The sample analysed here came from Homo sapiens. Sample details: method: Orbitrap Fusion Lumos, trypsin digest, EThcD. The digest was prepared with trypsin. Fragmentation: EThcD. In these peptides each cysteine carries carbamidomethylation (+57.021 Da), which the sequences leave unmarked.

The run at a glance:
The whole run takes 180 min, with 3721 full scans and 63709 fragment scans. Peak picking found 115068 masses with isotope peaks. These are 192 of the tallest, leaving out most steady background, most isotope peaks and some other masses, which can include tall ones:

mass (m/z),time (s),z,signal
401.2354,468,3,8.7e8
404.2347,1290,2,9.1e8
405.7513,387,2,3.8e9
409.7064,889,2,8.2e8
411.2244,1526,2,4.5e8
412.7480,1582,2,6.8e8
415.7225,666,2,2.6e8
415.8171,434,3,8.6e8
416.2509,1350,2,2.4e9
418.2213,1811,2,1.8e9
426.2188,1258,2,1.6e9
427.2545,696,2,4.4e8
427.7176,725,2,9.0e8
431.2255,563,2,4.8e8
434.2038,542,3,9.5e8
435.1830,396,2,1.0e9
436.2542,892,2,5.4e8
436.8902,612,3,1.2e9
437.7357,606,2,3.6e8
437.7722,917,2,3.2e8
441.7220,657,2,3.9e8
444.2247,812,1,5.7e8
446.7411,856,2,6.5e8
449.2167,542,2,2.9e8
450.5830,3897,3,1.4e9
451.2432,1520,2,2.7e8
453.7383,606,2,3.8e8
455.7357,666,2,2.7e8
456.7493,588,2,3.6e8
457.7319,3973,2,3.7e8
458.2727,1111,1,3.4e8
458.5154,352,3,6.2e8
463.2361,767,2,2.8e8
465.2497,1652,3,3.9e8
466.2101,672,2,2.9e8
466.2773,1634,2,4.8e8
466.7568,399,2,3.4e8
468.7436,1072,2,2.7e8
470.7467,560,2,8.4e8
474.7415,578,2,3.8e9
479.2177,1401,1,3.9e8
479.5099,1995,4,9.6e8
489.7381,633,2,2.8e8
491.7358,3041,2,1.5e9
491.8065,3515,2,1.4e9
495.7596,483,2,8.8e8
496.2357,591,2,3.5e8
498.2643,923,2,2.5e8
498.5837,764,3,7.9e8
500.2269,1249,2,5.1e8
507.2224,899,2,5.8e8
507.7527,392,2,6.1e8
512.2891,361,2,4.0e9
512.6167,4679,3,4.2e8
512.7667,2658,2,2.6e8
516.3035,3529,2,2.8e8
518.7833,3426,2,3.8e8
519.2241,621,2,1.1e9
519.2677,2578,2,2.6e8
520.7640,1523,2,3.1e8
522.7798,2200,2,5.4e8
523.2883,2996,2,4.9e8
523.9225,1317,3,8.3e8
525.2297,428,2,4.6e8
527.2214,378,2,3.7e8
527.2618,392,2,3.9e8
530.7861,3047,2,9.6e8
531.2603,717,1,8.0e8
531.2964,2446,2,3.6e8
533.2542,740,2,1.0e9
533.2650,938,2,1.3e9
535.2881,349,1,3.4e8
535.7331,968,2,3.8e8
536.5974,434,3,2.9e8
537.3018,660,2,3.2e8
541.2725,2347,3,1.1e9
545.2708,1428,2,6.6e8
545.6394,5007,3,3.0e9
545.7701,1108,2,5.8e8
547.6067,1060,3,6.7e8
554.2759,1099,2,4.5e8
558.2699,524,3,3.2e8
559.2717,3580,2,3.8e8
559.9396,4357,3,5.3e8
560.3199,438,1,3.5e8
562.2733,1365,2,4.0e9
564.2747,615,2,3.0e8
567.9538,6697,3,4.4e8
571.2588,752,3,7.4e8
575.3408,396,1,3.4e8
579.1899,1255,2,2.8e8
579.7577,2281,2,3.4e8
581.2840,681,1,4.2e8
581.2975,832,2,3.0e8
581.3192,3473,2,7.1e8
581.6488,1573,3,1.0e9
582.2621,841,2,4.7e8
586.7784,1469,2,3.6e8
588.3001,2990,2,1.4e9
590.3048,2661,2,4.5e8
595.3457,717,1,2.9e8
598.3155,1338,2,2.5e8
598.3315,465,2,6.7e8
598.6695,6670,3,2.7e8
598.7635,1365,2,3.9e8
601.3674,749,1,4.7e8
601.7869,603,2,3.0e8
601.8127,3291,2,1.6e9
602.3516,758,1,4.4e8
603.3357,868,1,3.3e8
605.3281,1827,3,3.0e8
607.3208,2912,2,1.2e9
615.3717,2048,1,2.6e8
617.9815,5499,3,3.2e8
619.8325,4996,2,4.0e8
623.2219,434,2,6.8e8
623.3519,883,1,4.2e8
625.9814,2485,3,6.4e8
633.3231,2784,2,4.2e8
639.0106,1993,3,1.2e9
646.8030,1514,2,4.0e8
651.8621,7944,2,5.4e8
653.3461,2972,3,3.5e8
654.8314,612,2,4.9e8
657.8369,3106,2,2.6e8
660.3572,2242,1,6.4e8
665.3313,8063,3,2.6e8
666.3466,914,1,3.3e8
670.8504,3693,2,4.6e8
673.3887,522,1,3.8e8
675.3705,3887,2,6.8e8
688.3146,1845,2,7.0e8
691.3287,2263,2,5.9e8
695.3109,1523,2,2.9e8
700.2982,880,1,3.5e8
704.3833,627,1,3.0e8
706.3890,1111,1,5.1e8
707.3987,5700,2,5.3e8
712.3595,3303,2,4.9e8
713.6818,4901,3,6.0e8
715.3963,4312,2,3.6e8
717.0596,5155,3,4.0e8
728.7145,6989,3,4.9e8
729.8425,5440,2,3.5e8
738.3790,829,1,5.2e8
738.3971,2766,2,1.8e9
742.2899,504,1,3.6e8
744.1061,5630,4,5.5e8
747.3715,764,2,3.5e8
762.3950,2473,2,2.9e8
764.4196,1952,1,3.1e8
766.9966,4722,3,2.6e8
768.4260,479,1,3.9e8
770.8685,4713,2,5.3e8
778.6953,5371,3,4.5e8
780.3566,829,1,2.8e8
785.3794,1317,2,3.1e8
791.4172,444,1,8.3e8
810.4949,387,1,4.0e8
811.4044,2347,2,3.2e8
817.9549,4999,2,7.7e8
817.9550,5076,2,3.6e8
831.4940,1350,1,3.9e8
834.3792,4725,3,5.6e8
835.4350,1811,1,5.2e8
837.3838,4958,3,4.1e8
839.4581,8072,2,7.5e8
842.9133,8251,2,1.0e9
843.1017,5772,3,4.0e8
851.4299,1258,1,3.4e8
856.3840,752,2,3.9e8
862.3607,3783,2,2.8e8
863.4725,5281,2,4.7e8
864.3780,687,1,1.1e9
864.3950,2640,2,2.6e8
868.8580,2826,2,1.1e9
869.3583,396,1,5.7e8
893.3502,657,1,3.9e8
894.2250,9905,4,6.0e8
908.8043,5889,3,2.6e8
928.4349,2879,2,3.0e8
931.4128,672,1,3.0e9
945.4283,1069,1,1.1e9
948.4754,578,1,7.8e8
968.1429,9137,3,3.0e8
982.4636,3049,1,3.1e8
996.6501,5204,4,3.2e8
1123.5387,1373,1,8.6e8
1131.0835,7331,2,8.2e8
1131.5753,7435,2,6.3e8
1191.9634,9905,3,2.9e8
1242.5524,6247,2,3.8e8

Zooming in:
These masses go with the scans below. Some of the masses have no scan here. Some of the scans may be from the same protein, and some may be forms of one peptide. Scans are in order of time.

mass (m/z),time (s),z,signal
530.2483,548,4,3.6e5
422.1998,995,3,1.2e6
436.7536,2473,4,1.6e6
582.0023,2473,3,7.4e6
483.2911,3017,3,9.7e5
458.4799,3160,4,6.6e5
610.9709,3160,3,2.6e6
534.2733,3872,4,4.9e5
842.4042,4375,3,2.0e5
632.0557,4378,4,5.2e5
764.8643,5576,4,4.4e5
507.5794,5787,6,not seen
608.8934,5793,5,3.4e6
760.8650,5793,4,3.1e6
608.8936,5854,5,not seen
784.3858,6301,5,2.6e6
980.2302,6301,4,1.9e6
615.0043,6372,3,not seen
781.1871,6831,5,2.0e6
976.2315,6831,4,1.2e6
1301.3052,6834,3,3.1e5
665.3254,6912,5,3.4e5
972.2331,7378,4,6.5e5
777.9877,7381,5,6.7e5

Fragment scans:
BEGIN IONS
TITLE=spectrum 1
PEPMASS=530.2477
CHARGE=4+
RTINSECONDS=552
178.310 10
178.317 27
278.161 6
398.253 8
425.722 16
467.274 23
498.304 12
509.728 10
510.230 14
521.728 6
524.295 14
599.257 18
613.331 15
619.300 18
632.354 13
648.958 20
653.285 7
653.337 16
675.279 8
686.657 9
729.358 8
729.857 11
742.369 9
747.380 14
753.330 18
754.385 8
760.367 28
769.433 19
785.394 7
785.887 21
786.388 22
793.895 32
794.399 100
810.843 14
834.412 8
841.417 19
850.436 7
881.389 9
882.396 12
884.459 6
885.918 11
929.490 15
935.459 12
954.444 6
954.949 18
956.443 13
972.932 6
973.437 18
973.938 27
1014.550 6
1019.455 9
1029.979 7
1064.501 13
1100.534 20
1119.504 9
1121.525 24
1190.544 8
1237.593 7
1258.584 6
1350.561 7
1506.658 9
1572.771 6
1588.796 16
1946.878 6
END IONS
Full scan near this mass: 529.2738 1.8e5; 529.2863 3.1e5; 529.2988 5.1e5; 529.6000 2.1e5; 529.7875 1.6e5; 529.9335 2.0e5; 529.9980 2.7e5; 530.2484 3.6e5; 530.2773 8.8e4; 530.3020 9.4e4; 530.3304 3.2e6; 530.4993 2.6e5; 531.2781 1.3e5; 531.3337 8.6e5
Suggested sequence: not identified

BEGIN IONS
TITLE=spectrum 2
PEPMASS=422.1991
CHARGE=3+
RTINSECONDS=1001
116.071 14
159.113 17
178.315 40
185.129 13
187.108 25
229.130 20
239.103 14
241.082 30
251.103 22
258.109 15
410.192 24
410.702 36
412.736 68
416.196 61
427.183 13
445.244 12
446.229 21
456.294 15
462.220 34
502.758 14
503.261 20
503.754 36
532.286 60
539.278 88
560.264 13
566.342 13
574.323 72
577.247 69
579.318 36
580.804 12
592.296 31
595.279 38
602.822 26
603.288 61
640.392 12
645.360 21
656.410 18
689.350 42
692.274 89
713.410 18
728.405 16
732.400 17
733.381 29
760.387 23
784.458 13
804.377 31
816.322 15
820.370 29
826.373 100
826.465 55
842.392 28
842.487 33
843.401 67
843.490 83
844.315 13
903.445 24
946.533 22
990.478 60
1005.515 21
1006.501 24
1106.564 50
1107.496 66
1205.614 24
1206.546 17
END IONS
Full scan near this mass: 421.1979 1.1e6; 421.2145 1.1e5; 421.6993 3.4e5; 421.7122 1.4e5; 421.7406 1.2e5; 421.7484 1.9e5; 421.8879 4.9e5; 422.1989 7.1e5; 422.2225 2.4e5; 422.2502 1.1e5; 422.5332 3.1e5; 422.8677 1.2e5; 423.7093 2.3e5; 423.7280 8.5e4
Suggested sequence: EESVDDKWTR [near certain, 99%]
From: Glutamyl aminopeptidase (ENPEP, Q07075)
Ions assigned: b2-18 (241.082); y6^2 (410.702); p-18^3 (416.196); b4-18 (427.183); z3 (446.229); c4 (462.220); y8^2 (503.754); z9^2 (560.264); z4 (574.323); c5 (577.247); z5 (689.350); c6 (692.274); z6 (804.377); c7 (820.370); z7 (903.445); z8 (990.478); y8 (1006.501); c9 (1107.496)

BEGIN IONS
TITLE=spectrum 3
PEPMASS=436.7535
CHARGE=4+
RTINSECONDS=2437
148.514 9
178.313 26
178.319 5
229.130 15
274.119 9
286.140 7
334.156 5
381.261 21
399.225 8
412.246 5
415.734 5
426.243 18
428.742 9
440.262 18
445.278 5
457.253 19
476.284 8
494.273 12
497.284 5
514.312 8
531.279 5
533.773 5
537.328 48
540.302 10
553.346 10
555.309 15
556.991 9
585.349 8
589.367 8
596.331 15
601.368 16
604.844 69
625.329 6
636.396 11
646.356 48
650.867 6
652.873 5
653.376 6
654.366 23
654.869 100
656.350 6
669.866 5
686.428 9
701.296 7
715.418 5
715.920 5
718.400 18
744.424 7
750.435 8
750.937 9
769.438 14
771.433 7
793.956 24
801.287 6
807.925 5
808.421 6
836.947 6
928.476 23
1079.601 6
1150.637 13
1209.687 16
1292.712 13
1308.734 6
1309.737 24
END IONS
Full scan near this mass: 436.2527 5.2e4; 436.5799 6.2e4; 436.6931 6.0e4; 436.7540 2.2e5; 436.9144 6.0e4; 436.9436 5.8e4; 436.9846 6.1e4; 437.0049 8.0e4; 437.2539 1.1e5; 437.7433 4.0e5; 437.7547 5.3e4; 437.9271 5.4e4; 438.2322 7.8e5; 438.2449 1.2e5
Suggested sequence: EVAKHPPAVYVLPPAR [very likely, 90%]
Ions assigned: y2-17 (229.130); b8^2 (415.734); y4 (440.262); c4 (445.278); z5 (537.328); y5 (553.346); c10^2 (555.309); b11^2 (596.331); c11^2 (604.844); z6 (636.396); z12^2 (650.867); b12^2 (652.873); b12^2 iso1 (653.376); z14^2 (750.435); z14^2 iso1 (750.937); c15^2 (793.956)

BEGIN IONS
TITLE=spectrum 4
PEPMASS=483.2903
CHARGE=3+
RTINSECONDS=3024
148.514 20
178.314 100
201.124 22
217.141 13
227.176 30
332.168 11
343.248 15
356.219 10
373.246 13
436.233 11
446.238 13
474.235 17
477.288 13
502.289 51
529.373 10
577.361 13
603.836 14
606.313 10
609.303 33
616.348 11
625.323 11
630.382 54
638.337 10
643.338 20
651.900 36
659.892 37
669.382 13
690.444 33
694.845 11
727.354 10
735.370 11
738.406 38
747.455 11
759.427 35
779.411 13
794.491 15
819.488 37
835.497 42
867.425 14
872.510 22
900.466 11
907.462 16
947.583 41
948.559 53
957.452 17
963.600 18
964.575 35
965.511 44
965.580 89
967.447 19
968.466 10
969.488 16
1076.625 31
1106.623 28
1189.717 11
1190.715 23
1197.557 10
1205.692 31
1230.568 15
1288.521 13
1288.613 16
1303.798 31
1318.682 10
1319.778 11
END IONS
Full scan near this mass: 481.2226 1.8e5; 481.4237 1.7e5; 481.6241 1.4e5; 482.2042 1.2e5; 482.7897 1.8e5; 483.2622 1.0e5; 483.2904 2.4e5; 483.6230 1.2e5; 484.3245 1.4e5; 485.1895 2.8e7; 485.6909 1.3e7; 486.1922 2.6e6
Suggested sequence: ELLEKELHPVLK [near certain, 99%]
From: Filaggrin-2 (FLG2, Q5D862), a common contaminant
Ions assigned: z3 (343.248); b3 (356.219); c3 (373.246); p-18^3 (477.288); c4 (502.289); z5 (577.361); c5 (630.382); z11^2 (651.900); c11^2 (659.892); z6 (690.444); c6 (759.427); z7 (819.488); c7 (872.510); z8 (947.583); y8 (963.600); z9 (1076.625); c9 (1106.623); z10 (1189.717); z10+1 (1190.715); c10 (1205.692); z11+1 (1303.798)

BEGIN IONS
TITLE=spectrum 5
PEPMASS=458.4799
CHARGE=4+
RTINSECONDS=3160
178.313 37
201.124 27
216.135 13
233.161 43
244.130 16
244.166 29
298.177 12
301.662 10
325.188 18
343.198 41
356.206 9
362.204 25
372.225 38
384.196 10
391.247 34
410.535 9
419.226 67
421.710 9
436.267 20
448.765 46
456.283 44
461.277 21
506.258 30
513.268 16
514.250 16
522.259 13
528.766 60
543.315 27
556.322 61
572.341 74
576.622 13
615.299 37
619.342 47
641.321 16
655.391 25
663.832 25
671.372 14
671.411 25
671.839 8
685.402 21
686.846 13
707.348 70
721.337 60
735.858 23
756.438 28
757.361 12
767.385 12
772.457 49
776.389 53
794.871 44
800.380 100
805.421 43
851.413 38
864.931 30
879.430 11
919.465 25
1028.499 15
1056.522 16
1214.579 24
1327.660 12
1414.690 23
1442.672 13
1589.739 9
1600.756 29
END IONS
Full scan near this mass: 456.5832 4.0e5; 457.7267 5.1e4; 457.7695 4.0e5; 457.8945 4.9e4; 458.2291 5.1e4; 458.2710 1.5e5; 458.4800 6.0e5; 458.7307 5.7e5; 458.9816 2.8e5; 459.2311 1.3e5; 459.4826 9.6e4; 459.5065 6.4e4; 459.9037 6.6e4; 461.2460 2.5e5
Suggested sequence: SKEGSIWNHQPCFLK [near certain, 99%]
From: Vesicular integral-membrane protein VIP36 (LMAN2, Q12907)
Ions assigned: internal SI (201.124); b2 (216.135); c2 (233.161); b6^2 (301.662); c3 (362.204); z3 (391.247); y9^3 (410.535); c4 (419.226); c5 (506.258); z8^2 (514.250); y8^2 (522.259); c9^2 (528.766); z14^3 (576.622); y9^2 (615.299); c6 (619.342); c11^2 (641.321); z10^2 (663.832); y10^2 (671.839); z11^2 (707.348); c12^2 (721.337); z12^2 (735.858); z6 (776.389); c13^2 (794.871); z13^2 (800.380); c7 (805.421); c14^2 (851.413); c8 (919.465); z8+1 (1028.499); c9 (1056.522); z9+1 (1214.579); z10+1 (1327.660); z11+1 (1414.690); z13+1 (1600.756)

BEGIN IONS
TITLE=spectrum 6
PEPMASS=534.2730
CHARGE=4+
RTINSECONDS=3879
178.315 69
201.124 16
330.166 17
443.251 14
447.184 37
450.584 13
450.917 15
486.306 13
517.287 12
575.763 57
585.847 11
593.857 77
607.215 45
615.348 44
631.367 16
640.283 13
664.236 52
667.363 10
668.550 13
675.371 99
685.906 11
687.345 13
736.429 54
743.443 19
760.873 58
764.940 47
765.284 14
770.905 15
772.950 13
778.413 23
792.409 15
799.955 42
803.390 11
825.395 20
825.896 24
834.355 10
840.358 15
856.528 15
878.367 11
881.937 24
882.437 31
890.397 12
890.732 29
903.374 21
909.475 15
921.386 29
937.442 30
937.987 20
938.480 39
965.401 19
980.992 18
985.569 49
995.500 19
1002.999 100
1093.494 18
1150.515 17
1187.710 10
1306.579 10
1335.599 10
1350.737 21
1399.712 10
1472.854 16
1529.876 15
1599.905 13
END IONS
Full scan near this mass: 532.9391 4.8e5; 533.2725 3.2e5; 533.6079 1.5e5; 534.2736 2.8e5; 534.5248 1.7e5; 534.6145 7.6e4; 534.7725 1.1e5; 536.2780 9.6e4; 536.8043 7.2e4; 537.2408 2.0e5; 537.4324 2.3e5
Suggested sequence: QDGECGTLSKGELKELLEK [near certain, 99%]
From: Filaggrin-2 (FLG2, Q5D862), a common contaminant
Ions assigned: internal LS (201.124); c4 (447.184); z4 (486.306); c11^2 (575.763); z10^2 (585.847); y10^2 (593.857); c5 (607.215); z5 (615.348); y5 (631.367); c12^2 (640.283); c6 (664.236); z12^2 (685.906); z13^2 (736.429); z6 (743.443); c14^2 (760.873); z14^2 (764.940); c7 (765.284); y14^2 (772.950); c15^2 (825.395); c15^2 iso1 (825.896); z7 (856.528); c8 (878.367); c16^2 (881.937); c16^2 iso1 (882.437); z16^2 (909.475); z17^2 (937.987); c17^2 (938.480); c9 (965.401); z8 (985.569); z18^2 (995.500); c18^2 (1002.999); c10 (1093.494); c11 (1150.515); z13+1 (1472.854); z14+1 (1529.876)

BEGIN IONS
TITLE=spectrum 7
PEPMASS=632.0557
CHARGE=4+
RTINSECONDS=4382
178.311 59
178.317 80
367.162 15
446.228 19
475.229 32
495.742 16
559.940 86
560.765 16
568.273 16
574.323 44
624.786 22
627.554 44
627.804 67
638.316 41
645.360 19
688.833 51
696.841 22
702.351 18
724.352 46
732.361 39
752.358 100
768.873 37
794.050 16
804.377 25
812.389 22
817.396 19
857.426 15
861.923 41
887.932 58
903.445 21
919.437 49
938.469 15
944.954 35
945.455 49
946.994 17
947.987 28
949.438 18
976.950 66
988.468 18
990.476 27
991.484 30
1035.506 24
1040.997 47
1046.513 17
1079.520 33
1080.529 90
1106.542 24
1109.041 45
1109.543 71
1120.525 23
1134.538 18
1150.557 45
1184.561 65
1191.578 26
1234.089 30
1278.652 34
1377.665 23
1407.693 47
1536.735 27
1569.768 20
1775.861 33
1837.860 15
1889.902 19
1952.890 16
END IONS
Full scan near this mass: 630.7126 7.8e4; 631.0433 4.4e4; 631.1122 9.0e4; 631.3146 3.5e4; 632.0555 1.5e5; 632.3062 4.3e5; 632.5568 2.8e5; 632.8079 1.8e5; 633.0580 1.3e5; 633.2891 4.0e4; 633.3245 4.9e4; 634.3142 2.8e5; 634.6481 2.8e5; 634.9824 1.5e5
Compared with scan 2, the neutral mass is about 1260.62 Da heavier. Recurring here: that scan's z3, z4, z6, z7 and z8. Shifted by that mass: that scan's c5 to 1837.860 (c17 here), c6 to 1952.890 (c18 here).
Suggested sequence: EYGALSNMPVAKEESVDDKWTR [near certain, 99%]
From: Glutamyl aminopeptidase (ENPEP, Q07075)
Ions assigned: c3 (367.162); z3 (446.228); z8^2 (495.742); y9^2 (568.273); z4 (574.323); z10^2 (624.786); p-18^4 (627.554); p-17^4 (627.804); c6 (638.316); z11^2 (688.833); y11^2 (696.841); y18^3 (702.351); z12^2 (724.352); y12^2 (732.361); c7 (752.358); c14^2 (768.873); z21^3 (794.050); z6 (804.377); c15^2 (812.389); c16^2 (861.923); z15^2 (887.932); z7 (903.445); c17^2 (919.437); z16^2 (944.954); z16^2 iso1 (945.455); c18^2 (976.950); z17^2 (988.468); z8 (990.476); z8+1 (991.484); c19^2 (1040.997); c10 (1079.520); z19^2 (1080.529); z20^2 (1109.041); z20^2 iso1 (1109.543); z9+1 (1120.525); c11 (1150.557); c21^2 (1184.561); c12 (1278.652); z11+1 (1377.665); c13 (1407.693); c14 (1536.735); z15+1 (1775.861); c17 (1837.860); z16+1 (1889.902); c18 (1952.890)

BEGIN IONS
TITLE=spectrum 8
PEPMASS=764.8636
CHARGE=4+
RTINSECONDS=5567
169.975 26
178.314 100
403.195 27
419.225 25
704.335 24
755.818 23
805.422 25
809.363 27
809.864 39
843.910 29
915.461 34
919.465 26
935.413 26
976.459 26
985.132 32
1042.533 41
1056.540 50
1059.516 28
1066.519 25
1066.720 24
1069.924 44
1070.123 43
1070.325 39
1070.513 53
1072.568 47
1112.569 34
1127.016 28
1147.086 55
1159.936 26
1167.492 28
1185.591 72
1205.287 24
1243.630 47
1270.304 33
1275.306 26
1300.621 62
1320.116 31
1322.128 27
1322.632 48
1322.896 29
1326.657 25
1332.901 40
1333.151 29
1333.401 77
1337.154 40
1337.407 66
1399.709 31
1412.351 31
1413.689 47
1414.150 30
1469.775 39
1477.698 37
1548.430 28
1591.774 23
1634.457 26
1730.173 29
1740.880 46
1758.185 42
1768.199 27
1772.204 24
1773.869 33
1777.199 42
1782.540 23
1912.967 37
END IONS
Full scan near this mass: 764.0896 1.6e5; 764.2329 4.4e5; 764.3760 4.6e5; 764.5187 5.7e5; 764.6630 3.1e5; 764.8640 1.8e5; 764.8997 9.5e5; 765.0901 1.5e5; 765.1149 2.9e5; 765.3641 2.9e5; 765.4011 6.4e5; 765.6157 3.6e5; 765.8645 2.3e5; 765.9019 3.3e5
Relative to scan 5, the neutral mass is about 1225.53 Da heavier. The peaks in common include that scan's c4, c7 and c8. Shifted by that mass, divided by the ion's charge: scan 5's z8^2 to 1127.016 (z17^2 here), z11^2 to 1320.116 (z20^2 here), z14^3 to 985.132 (z23^3 here).
Suggested sequence: SKEGSIWNHQPCFLKDWEM(ox)HVHFK [very likely, 90%]
From: Vesicular integral-membrane protein VIP36 (LMAN2, Q12907)
Ions assigned: c4 (419.225); c7 (805.422); c15^2 (915.461); c8 (919.465); c23^3 (976.459); z23^3 (985.132); z17^2 (1127.016); z20^2 (1320.116); c21^2 (1322.128); c21^2 iso1 (1322.632)

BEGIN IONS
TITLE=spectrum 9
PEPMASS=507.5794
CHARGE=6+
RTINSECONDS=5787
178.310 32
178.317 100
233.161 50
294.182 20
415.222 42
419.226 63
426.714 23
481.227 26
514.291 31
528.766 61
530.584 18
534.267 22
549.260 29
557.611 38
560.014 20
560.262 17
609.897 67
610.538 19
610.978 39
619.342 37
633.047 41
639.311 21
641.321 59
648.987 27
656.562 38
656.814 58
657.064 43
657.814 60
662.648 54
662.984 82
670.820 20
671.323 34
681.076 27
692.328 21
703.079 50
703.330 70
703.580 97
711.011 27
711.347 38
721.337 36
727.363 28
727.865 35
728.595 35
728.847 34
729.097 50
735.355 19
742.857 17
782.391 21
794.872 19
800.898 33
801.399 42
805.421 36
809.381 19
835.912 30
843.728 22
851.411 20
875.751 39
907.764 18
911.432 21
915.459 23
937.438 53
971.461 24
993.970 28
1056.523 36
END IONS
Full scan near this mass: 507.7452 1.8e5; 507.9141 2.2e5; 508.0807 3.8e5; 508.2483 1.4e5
Relative to scan 8, this peptide measures about 15.99 Da lighter. Recurring here: scan 8's c4, c7 and c15^2.
Suggested sequence: SKEGSIWNHQPCFLKDWEMHVHFK [near certain, 99%]
From: Vesicular integral-membrane protein VIP36 (LMAN2, Q12907)
Ions assigned: c2 (233.161); y2 (294.182); z3 (415.222); c4 (419.226); c12^3 (481.227); z4 (514.291); c9^2 (528.766); z12^3 (534.267); z8^2 (549.260); c6 (619.342); c11^2 (641.321); c16^3 (648.987); z15^3 (662.648); z15^3 iso1 (662.984); z10^2 (670.820); c17^3 (711.011); c17^3 iso1 (711.347); c12^2 (721.337); z11^2 (727.363); z11^2 iso1 (727.865); z6 (782.391); c13^2 (794.872); z12^2 (800.898); z12^2 iso1 (801.399); c7 (805.421); c14^2 (851.411); z7 (911.432); c15^2 (915.459); c9 (1056.523)

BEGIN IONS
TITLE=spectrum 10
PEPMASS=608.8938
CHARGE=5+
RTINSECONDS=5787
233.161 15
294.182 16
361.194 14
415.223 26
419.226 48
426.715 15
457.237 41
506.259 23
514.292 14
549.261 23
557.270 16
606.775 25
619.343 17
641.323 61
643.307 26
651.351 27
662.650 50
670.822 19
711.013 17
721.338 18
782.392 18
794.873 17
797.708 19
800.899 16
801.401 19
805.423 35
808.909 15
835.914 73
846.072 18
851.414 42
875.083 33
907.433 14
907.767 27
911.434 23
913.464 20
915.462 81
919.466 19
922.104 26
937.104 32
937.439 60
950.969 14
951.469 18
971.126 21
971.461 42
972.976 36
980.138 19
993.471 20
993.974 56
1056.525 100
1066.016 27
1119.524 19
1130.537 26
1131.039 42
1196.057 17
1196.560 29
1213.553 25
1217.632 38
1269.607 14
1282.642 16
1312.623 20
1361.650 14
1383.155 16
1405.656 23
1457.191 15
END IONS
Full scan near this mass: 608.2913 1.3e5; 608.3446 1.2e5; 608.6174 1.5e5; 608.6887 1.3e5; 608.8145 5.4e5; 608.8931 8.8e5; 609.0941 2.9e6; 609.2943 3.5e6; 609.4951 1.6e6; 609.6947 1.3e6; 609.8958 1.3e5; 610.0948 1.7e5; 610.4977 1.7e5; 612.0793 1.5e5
Same neutral mass as scan 9, in a different charge state and at about the same time. Recurring here: that scan's z3, z4, z6, z7, z8^2, z10^2, z12^2 and z15^3.
Suggested sequence: SKEGSIWNHQPCFLKDWEMHVHFK [near certain, 99%]
From: Vesicular integral-membrane protein VIP36 (LMAN2, Q12907)
Ions assigned: c2 (233.161); y2 (294.182); c3-1 (361.194); z3 (415.223); c4 (419.226); c5 (506.259); z4 (514.292); z8^2 (549.261); y8^2 (557.270); z9^2 (606.775); c6 (619.343); c11^2 (641.323); b16^3 (643.307); z5 (651.351); z15^3 (662.650); z10^2 (670.822); c17^3 (711.013); c12^2 (721.338); z6 (782.392); c13^2 (794.873); c19^3 (797.708); z12^2 (800.899); z12^2 iso1 (801.401); c7 (805.423); y12^2 (808.909); z19^3 (846.072); c14^2 (851.414); z20^3 (875.083); z7 (911.434); c15^2 (915.462); c8 (919.466); c22^3 (922.104); z22^3 (937.104); z22^3 iso1 (937.439); c23^3 (971.126); c23^3 iso1 (971.461); c16^2 (972.976); z15^2 (993.471); c9 (1056.525); c17^2 (1066.016); c18^2 (1130.537); c18^2 iso1 (1131.039); c19^2 (1196.057); c19^2 iso1 (1196.560); z9+1 (1213.553)

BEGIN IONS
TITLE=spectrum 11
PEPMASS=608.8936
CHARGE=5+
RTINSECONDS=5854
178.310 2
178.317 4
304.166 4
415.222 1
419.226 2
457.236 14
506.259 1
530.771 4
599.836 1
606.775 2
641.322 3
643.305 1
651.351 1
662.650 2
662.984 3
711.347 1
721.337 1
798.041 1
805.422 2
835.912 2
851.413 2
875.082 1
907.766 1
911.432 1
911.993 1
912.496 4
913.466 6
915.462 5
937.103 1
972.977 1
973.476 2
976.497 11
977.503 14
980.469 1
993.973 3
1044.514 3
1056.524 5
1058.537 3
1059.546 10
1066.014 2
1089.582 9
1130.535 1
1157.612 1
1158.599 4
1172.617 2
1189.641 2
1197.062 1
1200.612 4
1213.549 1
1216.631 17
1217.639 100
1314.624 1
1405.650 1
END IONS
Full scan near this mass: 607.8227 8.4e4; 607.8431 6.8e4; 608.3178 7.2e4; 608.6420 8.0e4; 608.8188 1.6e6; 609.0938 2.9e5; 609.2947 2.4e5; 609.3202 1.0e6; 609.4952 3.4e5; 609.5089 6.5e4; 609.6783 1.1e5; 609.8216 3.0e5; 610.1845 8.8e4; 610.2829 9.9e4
The same precursor as scan 10. Recurring here: scan 10's c18^2, z3, z5, z7, z9^2, z15^3, z20^3 and z22^3.
Suggested sequence: SKEGSIWNHQPCFLKDWEMHVHFK [very likely, 90%]
From: Vesicular integral-membrane protein VIP36 (LMAN2, Q12907)
Ions assigned: z3 (415.222); c4 (419.226); c5 (506.259); z9^2 (606.775); c11^2 (641.322); b16^3 (643.305); z5 (651.351); z15^3 (662.650); z15^3 iso1 (662.984); c12^2 (721.337); c7 (805.422); c14^2 (851.413); z20^3 (875.082); z7 (911.432); c15^2 (915.462); z22^3 (937.103); c16^2 (972.977); c16^2 iso1 (973.476); c9 (1056.524); c17^2 (1066.014); c18^2 (1130.535); z9+1 (1213.549)

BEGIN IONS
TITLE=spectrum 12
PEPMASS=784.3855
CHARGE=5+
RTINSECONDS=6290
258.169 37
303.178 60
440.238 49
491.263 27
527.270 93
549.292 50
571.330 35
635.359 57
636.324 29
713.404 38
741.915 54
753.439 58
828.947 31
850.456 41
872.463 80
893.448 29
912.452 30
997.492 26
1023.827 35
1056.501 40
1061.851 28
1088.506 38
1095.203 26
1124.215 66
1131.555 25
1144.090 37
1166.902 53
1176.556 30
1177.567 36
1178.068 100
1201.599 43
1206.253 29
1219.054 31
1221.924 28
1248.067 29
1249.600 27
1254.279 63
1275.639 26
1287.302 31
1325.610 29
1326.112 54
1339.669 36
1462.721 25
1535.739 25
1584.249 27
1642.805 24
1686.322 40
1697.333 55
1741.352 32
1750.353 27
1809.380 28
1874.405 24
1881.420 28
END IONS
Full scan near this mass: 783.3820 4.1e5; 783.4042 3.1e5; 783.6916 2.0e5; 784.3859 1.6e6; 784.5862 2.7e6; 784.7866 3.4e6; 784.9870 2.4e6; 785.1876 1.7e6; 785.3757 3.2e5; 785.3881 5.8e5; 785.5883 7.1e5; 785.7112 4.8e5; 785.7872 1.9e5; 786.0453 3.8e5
Suggested sequence: REHSLIKPYQGVGSSSM(ox)PLWDFQGSTM(ox)LTSQYVR [near certain, 98%]
From: Vesicular integral-membrane protein VIP36 (LMAN2, Q12907)
Ions assigned: z2 (258.169); c2 (303.178); c3 (440.238); c4 (527.270); z4 (549.292); c9^2 (571.330); c10^2 (635.359); z5 (636.324); c12^2 (713.404); c13^2 (741.915); c6 (753.439); c15^2 (828.947); z7 (850.456); c16^2 (872.463); z8 (997.492); c27^3 (1023.827); z18^2 (1088.506); c29^3 (1095.203); c30^3 (1124.215); z30^3 (1131.555); c20^2 (1144.090); c31^3 (1166.902); y10 (1201.599); z32^3 (1206.253); z21^2 (1219.054); c33^3 (1254.279); z24^2 (1325.610); z24^2 iso1 (1326.112); y33^2 (1881.420)

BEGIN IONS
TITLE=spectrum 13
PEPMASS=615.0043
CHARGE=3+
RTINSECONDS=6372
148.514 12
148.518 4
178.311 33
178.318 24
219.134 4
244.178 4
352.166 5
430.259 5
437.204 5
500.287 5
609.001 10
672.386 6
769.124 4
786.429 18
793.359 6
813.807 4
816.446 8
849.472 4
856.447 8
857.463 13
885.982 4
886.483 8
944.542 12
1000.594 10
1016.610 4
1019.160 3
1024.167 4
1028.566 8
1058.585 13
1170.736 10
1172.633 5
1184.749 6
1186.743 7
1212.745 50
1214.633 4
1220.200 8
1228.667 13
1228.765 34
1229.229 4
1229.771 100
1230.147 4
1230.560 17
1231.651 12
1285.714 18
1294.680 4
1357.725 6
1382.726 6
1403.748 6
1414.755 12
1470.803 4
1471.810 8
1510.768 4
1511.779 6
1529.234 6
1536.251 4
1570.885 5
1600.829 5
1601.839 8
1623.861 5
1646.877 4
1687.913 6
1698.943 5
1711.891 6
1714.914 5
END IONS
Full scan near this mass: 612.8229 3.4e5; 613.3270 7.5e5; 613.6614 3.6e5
Suggested sequence: EQVLETVKNNIEWLK [near certain, 99%]
From: Glutamyl aminopeptidase (ENPEP, Q07075)
Ions assigned: z2 (244.178); z3 (430.259); p-18^3 (609.001); z5 (672.386); z6 (786.429); c7 (816.446); z14^2 (849.472); c14^2 (857.463); c8 (944.542); z8 (1028.566); c9 (1058.585); c10 (1172.633); c11 (1285.714); z11 (1357.725); c12 (1414.755); z12 (1470.803); z12+1 (1471.810); z13+1 (1570.885); c13 (1600.829); c13 iso1 (1601.839); z14+1 (1698.943)

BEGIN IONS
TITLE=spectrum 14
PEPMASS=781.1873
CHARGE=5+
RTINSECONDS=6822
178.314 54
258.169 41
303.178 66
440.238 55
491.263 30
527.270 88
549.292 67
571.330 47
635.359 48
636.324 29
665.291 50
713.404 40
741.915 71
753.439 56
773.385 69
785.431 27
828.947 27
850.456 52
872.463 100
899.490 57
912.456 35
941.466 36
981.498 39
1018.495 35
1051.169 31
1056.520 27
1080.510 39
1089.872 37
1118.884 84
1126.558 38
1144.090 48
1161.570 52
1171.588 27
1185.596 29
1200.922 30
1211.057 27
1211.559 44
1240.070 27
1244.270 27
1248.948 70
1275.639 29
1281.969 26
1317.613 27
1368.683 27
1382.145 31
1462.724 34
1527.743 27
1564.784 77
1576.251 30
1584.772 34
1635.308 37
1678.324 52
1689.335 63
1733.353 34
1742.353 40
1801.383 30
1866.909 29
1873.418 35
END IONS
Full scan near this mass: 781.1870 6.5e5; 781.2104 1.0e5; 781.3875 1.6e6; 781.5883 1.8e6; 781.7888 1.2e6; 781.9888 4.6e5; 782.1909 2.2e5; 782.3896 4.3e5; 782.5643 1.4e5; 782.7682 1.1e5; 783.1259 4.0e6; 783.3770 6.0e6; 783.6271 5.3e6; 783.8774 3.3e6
Against scan 12, the neutral mass is about 15.99 Da lighter. The peaks in common include scan 12's c13^2, c15^2, c16^2, c20^2, z2, z4, z5 and z7. Shifted by that mass, divided by the ion's charge: scan 12's c27^3 to 1018.495, c29^3 to 1089.872, c30^3 to 1118.884, c31^3 to 1161.570, c33^3 to 1248.948.
Suggested sequence: REHSLIKPYQGVGSSSM(ox)PLWDFQGSTMLTSQYVR [near certain, 98%]
From: Vesicular integral-membrane protein VIP36 (LMAN2, Q12907)
Ions assigned: z2 (258.169); c2 (303.178); c3 (440.238); c4 (527.270); z4 (549.292); c9^2 (571.330); c10^2 (635.359); z5 (636.324); c12^2 (713.404); c13^2 (741.915); c6 (753.439); c14^2 (785.431); c15^2 (828.947); z7 (850.456); c16^2 (872.463); z8 (981.498); c27^3 (1018.495); z18^2 (1080.510); c29^3 (1089.872); c30^3 (1118.884); c20^2 (1144.090); c31^3 (1161.570); y10 (1185.596); z32^3 (1200.922); z21^2 (1211.057); z21^2 iso1 (1211.559); c33^3 (1248.948); z24^2 (1317.613); b31^2 (1733.353); y33^2 (1873.418)

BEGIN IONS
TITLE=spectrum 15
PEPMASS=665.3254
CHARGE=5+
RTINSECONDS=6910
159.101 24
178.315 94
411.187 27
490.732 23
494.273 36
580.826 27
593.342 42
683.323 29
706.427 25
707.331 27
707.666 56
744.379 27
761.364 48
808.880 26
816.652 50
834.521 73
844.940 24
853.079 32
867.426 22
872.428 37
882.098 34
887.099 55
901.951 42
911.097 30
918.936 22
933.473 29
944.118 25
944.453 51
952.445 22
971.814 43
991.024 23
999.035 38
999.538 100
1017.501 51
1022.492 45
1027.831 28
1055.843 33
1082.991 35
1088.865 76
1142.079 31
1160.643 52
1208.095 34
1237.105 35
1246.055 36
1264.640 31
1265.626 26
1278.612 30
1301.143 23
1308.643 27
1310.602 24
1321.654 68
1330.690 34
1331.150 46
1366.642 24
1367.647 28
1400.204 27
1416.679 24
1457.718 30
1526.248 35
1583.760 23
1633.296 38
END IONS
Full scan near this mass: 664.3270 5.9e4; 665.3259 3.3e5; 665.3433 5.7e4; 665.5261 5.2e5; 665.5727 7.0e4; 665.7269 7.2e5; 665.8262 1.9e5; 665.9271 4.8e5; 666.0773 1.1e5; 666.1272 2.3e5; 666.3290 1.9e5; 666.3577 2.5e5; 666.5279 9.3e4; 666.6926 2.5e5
Suggested sequence: ELHPVLKNPDDPDTVDVIMHMLDRDHDR [very likely, 90%]
From: Filaggrin-2 (FLG2, Q5D862), a common contaminant
Ions assigned: z1 (159.101); z3 (411.187); c4 (494.273); c10^2 (580.826); c5 (593.342); z5+1 (683.323); c6 (706.427); c13^2 (744.379); z12^2 (761.364); c7 (834.521); c16^2 (901.951); z23^3 (911.097); z15^2 (918.936); c24^3 (933.473); z24^3 (944.118); z24^3 iso1 (944.453); c25^3 (971.814); c26^3 (1017.501); c27^3 (1055.843); c20^2 (1142.079); c10 (1160.643); c23^2 (1321.654)

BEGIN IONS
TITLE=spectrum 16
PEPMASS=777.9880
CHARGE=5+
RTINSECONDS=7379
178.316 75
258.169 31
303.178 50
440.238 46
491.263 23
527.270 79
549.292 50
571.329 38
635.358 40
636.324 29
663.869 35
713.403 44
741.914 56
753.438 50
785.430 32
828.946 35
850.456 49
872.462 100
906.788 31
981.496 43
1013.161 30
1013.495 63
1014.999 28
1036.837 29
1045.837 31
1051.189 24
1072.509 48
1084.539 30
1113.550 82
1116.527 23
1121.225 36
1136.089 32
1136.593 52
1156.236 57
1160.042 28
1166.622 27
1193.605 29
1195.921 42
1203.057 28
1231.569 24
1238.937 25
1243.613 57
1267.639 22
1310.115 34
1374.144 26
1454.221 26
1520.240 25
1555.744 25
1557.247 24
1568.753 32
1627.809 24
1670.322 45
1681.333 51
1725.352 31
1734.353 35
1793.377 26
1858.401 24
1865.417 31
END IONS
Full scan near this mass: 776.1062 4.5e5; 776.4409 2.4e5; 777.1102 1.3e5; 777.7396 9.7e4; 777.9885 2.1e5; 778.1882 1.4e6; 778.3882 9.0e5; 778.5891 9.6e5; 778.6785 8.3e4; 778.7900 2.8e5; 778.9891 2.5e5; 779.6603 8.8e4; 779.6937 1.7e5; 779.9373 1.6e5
Compared with scan 14, this peptide measures about 16.00 Da lighter. Recurring here: that scan's c14^2, c15^2, c16^2, z2, z4, z5, z7 and z8. Moved by the same mass, divided by the ion's charge: scan 14's b31^2 to 1725.352, c20^2 to 1136.089, c27^3 to 1013.161, c29^3 to 1084.539, c30^3 to 1113.550.
Suggested sequence: REHSLIKPYQGVGSSSMPLWDFQGSTMLTSQYVR [near certain, 99%]
From: Vesicular integral-membrane protein VIP36 (LMAN2, Q12907)
Ions assigned: z2 (258.169); c2 (303.178); c3 (440.238); c4 (527.270); z4 (549.292); c9^2 (571.329); c10^2 (635.358); z5 (636.324); c11^2 (663.869); c12^2 (713.403); c13^2 (741.914); c6 (753.438); c14^2 (785.430); c15^2 (828.946); z7 (850.456); c16^2 (872.462); c24^3 (906.788); z8 (981.496); c27^3 (1013.161); c27^3 iso1 (1013.495); y17^2 (1014.999); z18^2 (1072.509); c29^3 (1084.539); c30^3 (1113.550); c20^2 (1136.089); c20^2 iso1 (1136.593); c31^3 (1156.236); c21^2 (1193.605); z21^2 (1203.057); z22^2 (1231.569); c33^3 (1243.613); b31^2 (1725.352); y33^2 (1865.417)

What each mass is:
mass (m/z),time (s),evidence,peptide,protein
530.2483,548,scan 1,unknown,-
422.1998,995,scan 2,EESVDDKWTR,ENPEP
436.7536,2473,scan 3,EVAKHPPAVYVLPPAR,-
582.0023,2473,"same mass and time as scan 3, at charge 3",EVAKHPPAVYVLPPAR,-
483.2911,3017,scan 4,ELLEKELHPVLK,"FLG2, a contaminant"
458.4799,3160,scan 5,SKEGSIWNHQPCFLK,LMAN2
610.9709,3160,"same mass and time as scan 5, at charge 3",SKEGSIWNHQPCFLK,LMAN2
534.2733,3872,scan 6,QDGECGTLSKGELKELLEK,"FLG2, a contaminant"
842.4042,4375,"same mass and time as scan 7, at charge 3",EYGALSNMPVAKEESVDDKWTR,ENPEP
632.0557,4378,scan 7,EYGALSNMPVAKEESVDDKWTR,ENPEP
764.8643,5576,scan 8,SKEGSIWNHQPCFLKDWEM(ox)HVHFK,LMAN2
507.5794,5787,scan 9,SKEGSIWNHQPCFLKDWEMHVHFK,LMAN2
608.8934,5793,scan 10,SKEGSIWNHQPCFLKDWEMHVHFK,LMAN2
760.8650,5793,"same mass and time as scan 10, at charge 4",SKEGSIWNHQPCFLKDWEMHVHFK,LMAN2
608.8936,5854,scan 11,SKEGSIWNHQPCFLKDWEMHVHFK,LMAN2
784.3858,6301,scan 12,REHSLIKPYQGVGSSSM(ox)PLWDFQGSTM(ox)LTSQYVR,LMAN2
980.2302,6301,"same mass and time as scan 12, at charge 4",REHSLIKPYQGVGSSSM(ox)PLWDFQGSTM(ox)LTSQYVR,LMAN2
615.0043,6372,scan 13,EQVLETVKNNIEWLK,ENPEP
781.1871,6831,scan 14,REHSLIKPYQGVGSSSM(ox)PLWDFQGSTMLTSQYVR,LMAN2
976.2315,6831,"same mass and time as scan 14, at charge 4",REHSLIKPYQGVGSSSM(ox)PLWDFQGSTMLTSQYVR,LMAN2
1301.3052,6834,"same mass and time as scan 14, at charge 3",REHSLIKPYQGVGSSSM(ox)PLWDFQGSTMLTSQYVR,LMAN2
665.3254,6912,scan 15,ELHPVLKNPDDPDTVDVIMHMLDRDHDR,"FLG2, a contaminant"
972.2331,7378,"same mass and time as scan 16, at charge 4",REHSLIKPYQGVGSSSMPLWDFQGSTMLTSQYVR,LMAN2
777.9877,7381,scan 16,REHSLIKPYQGVGSSSMPLWDFQGSTMLTSQYVR,LMAN2

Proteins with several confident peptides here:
- Scans 2, 7 and 13: 3 peptides of Glutamyl aminopeptidase (ENPEP, Q07075). These scans cover residues 252-273 and 926-940 of its 957 residues.
- Scans 4, 6 and 15: 3 peptides of Filaggrin-2 (FLG2, Q5D862), a common contaminant. These scans cover residues 21-67 of its 2391 residues.
- Scans 5, 8, 9, 10, 11, 12, 14 and 16: 3 peptides of Vesicular integral-membrane protein VIP36 (LMAN2, Q12907). These scans cover residues 56-89 and 96-119 of its 356 residues.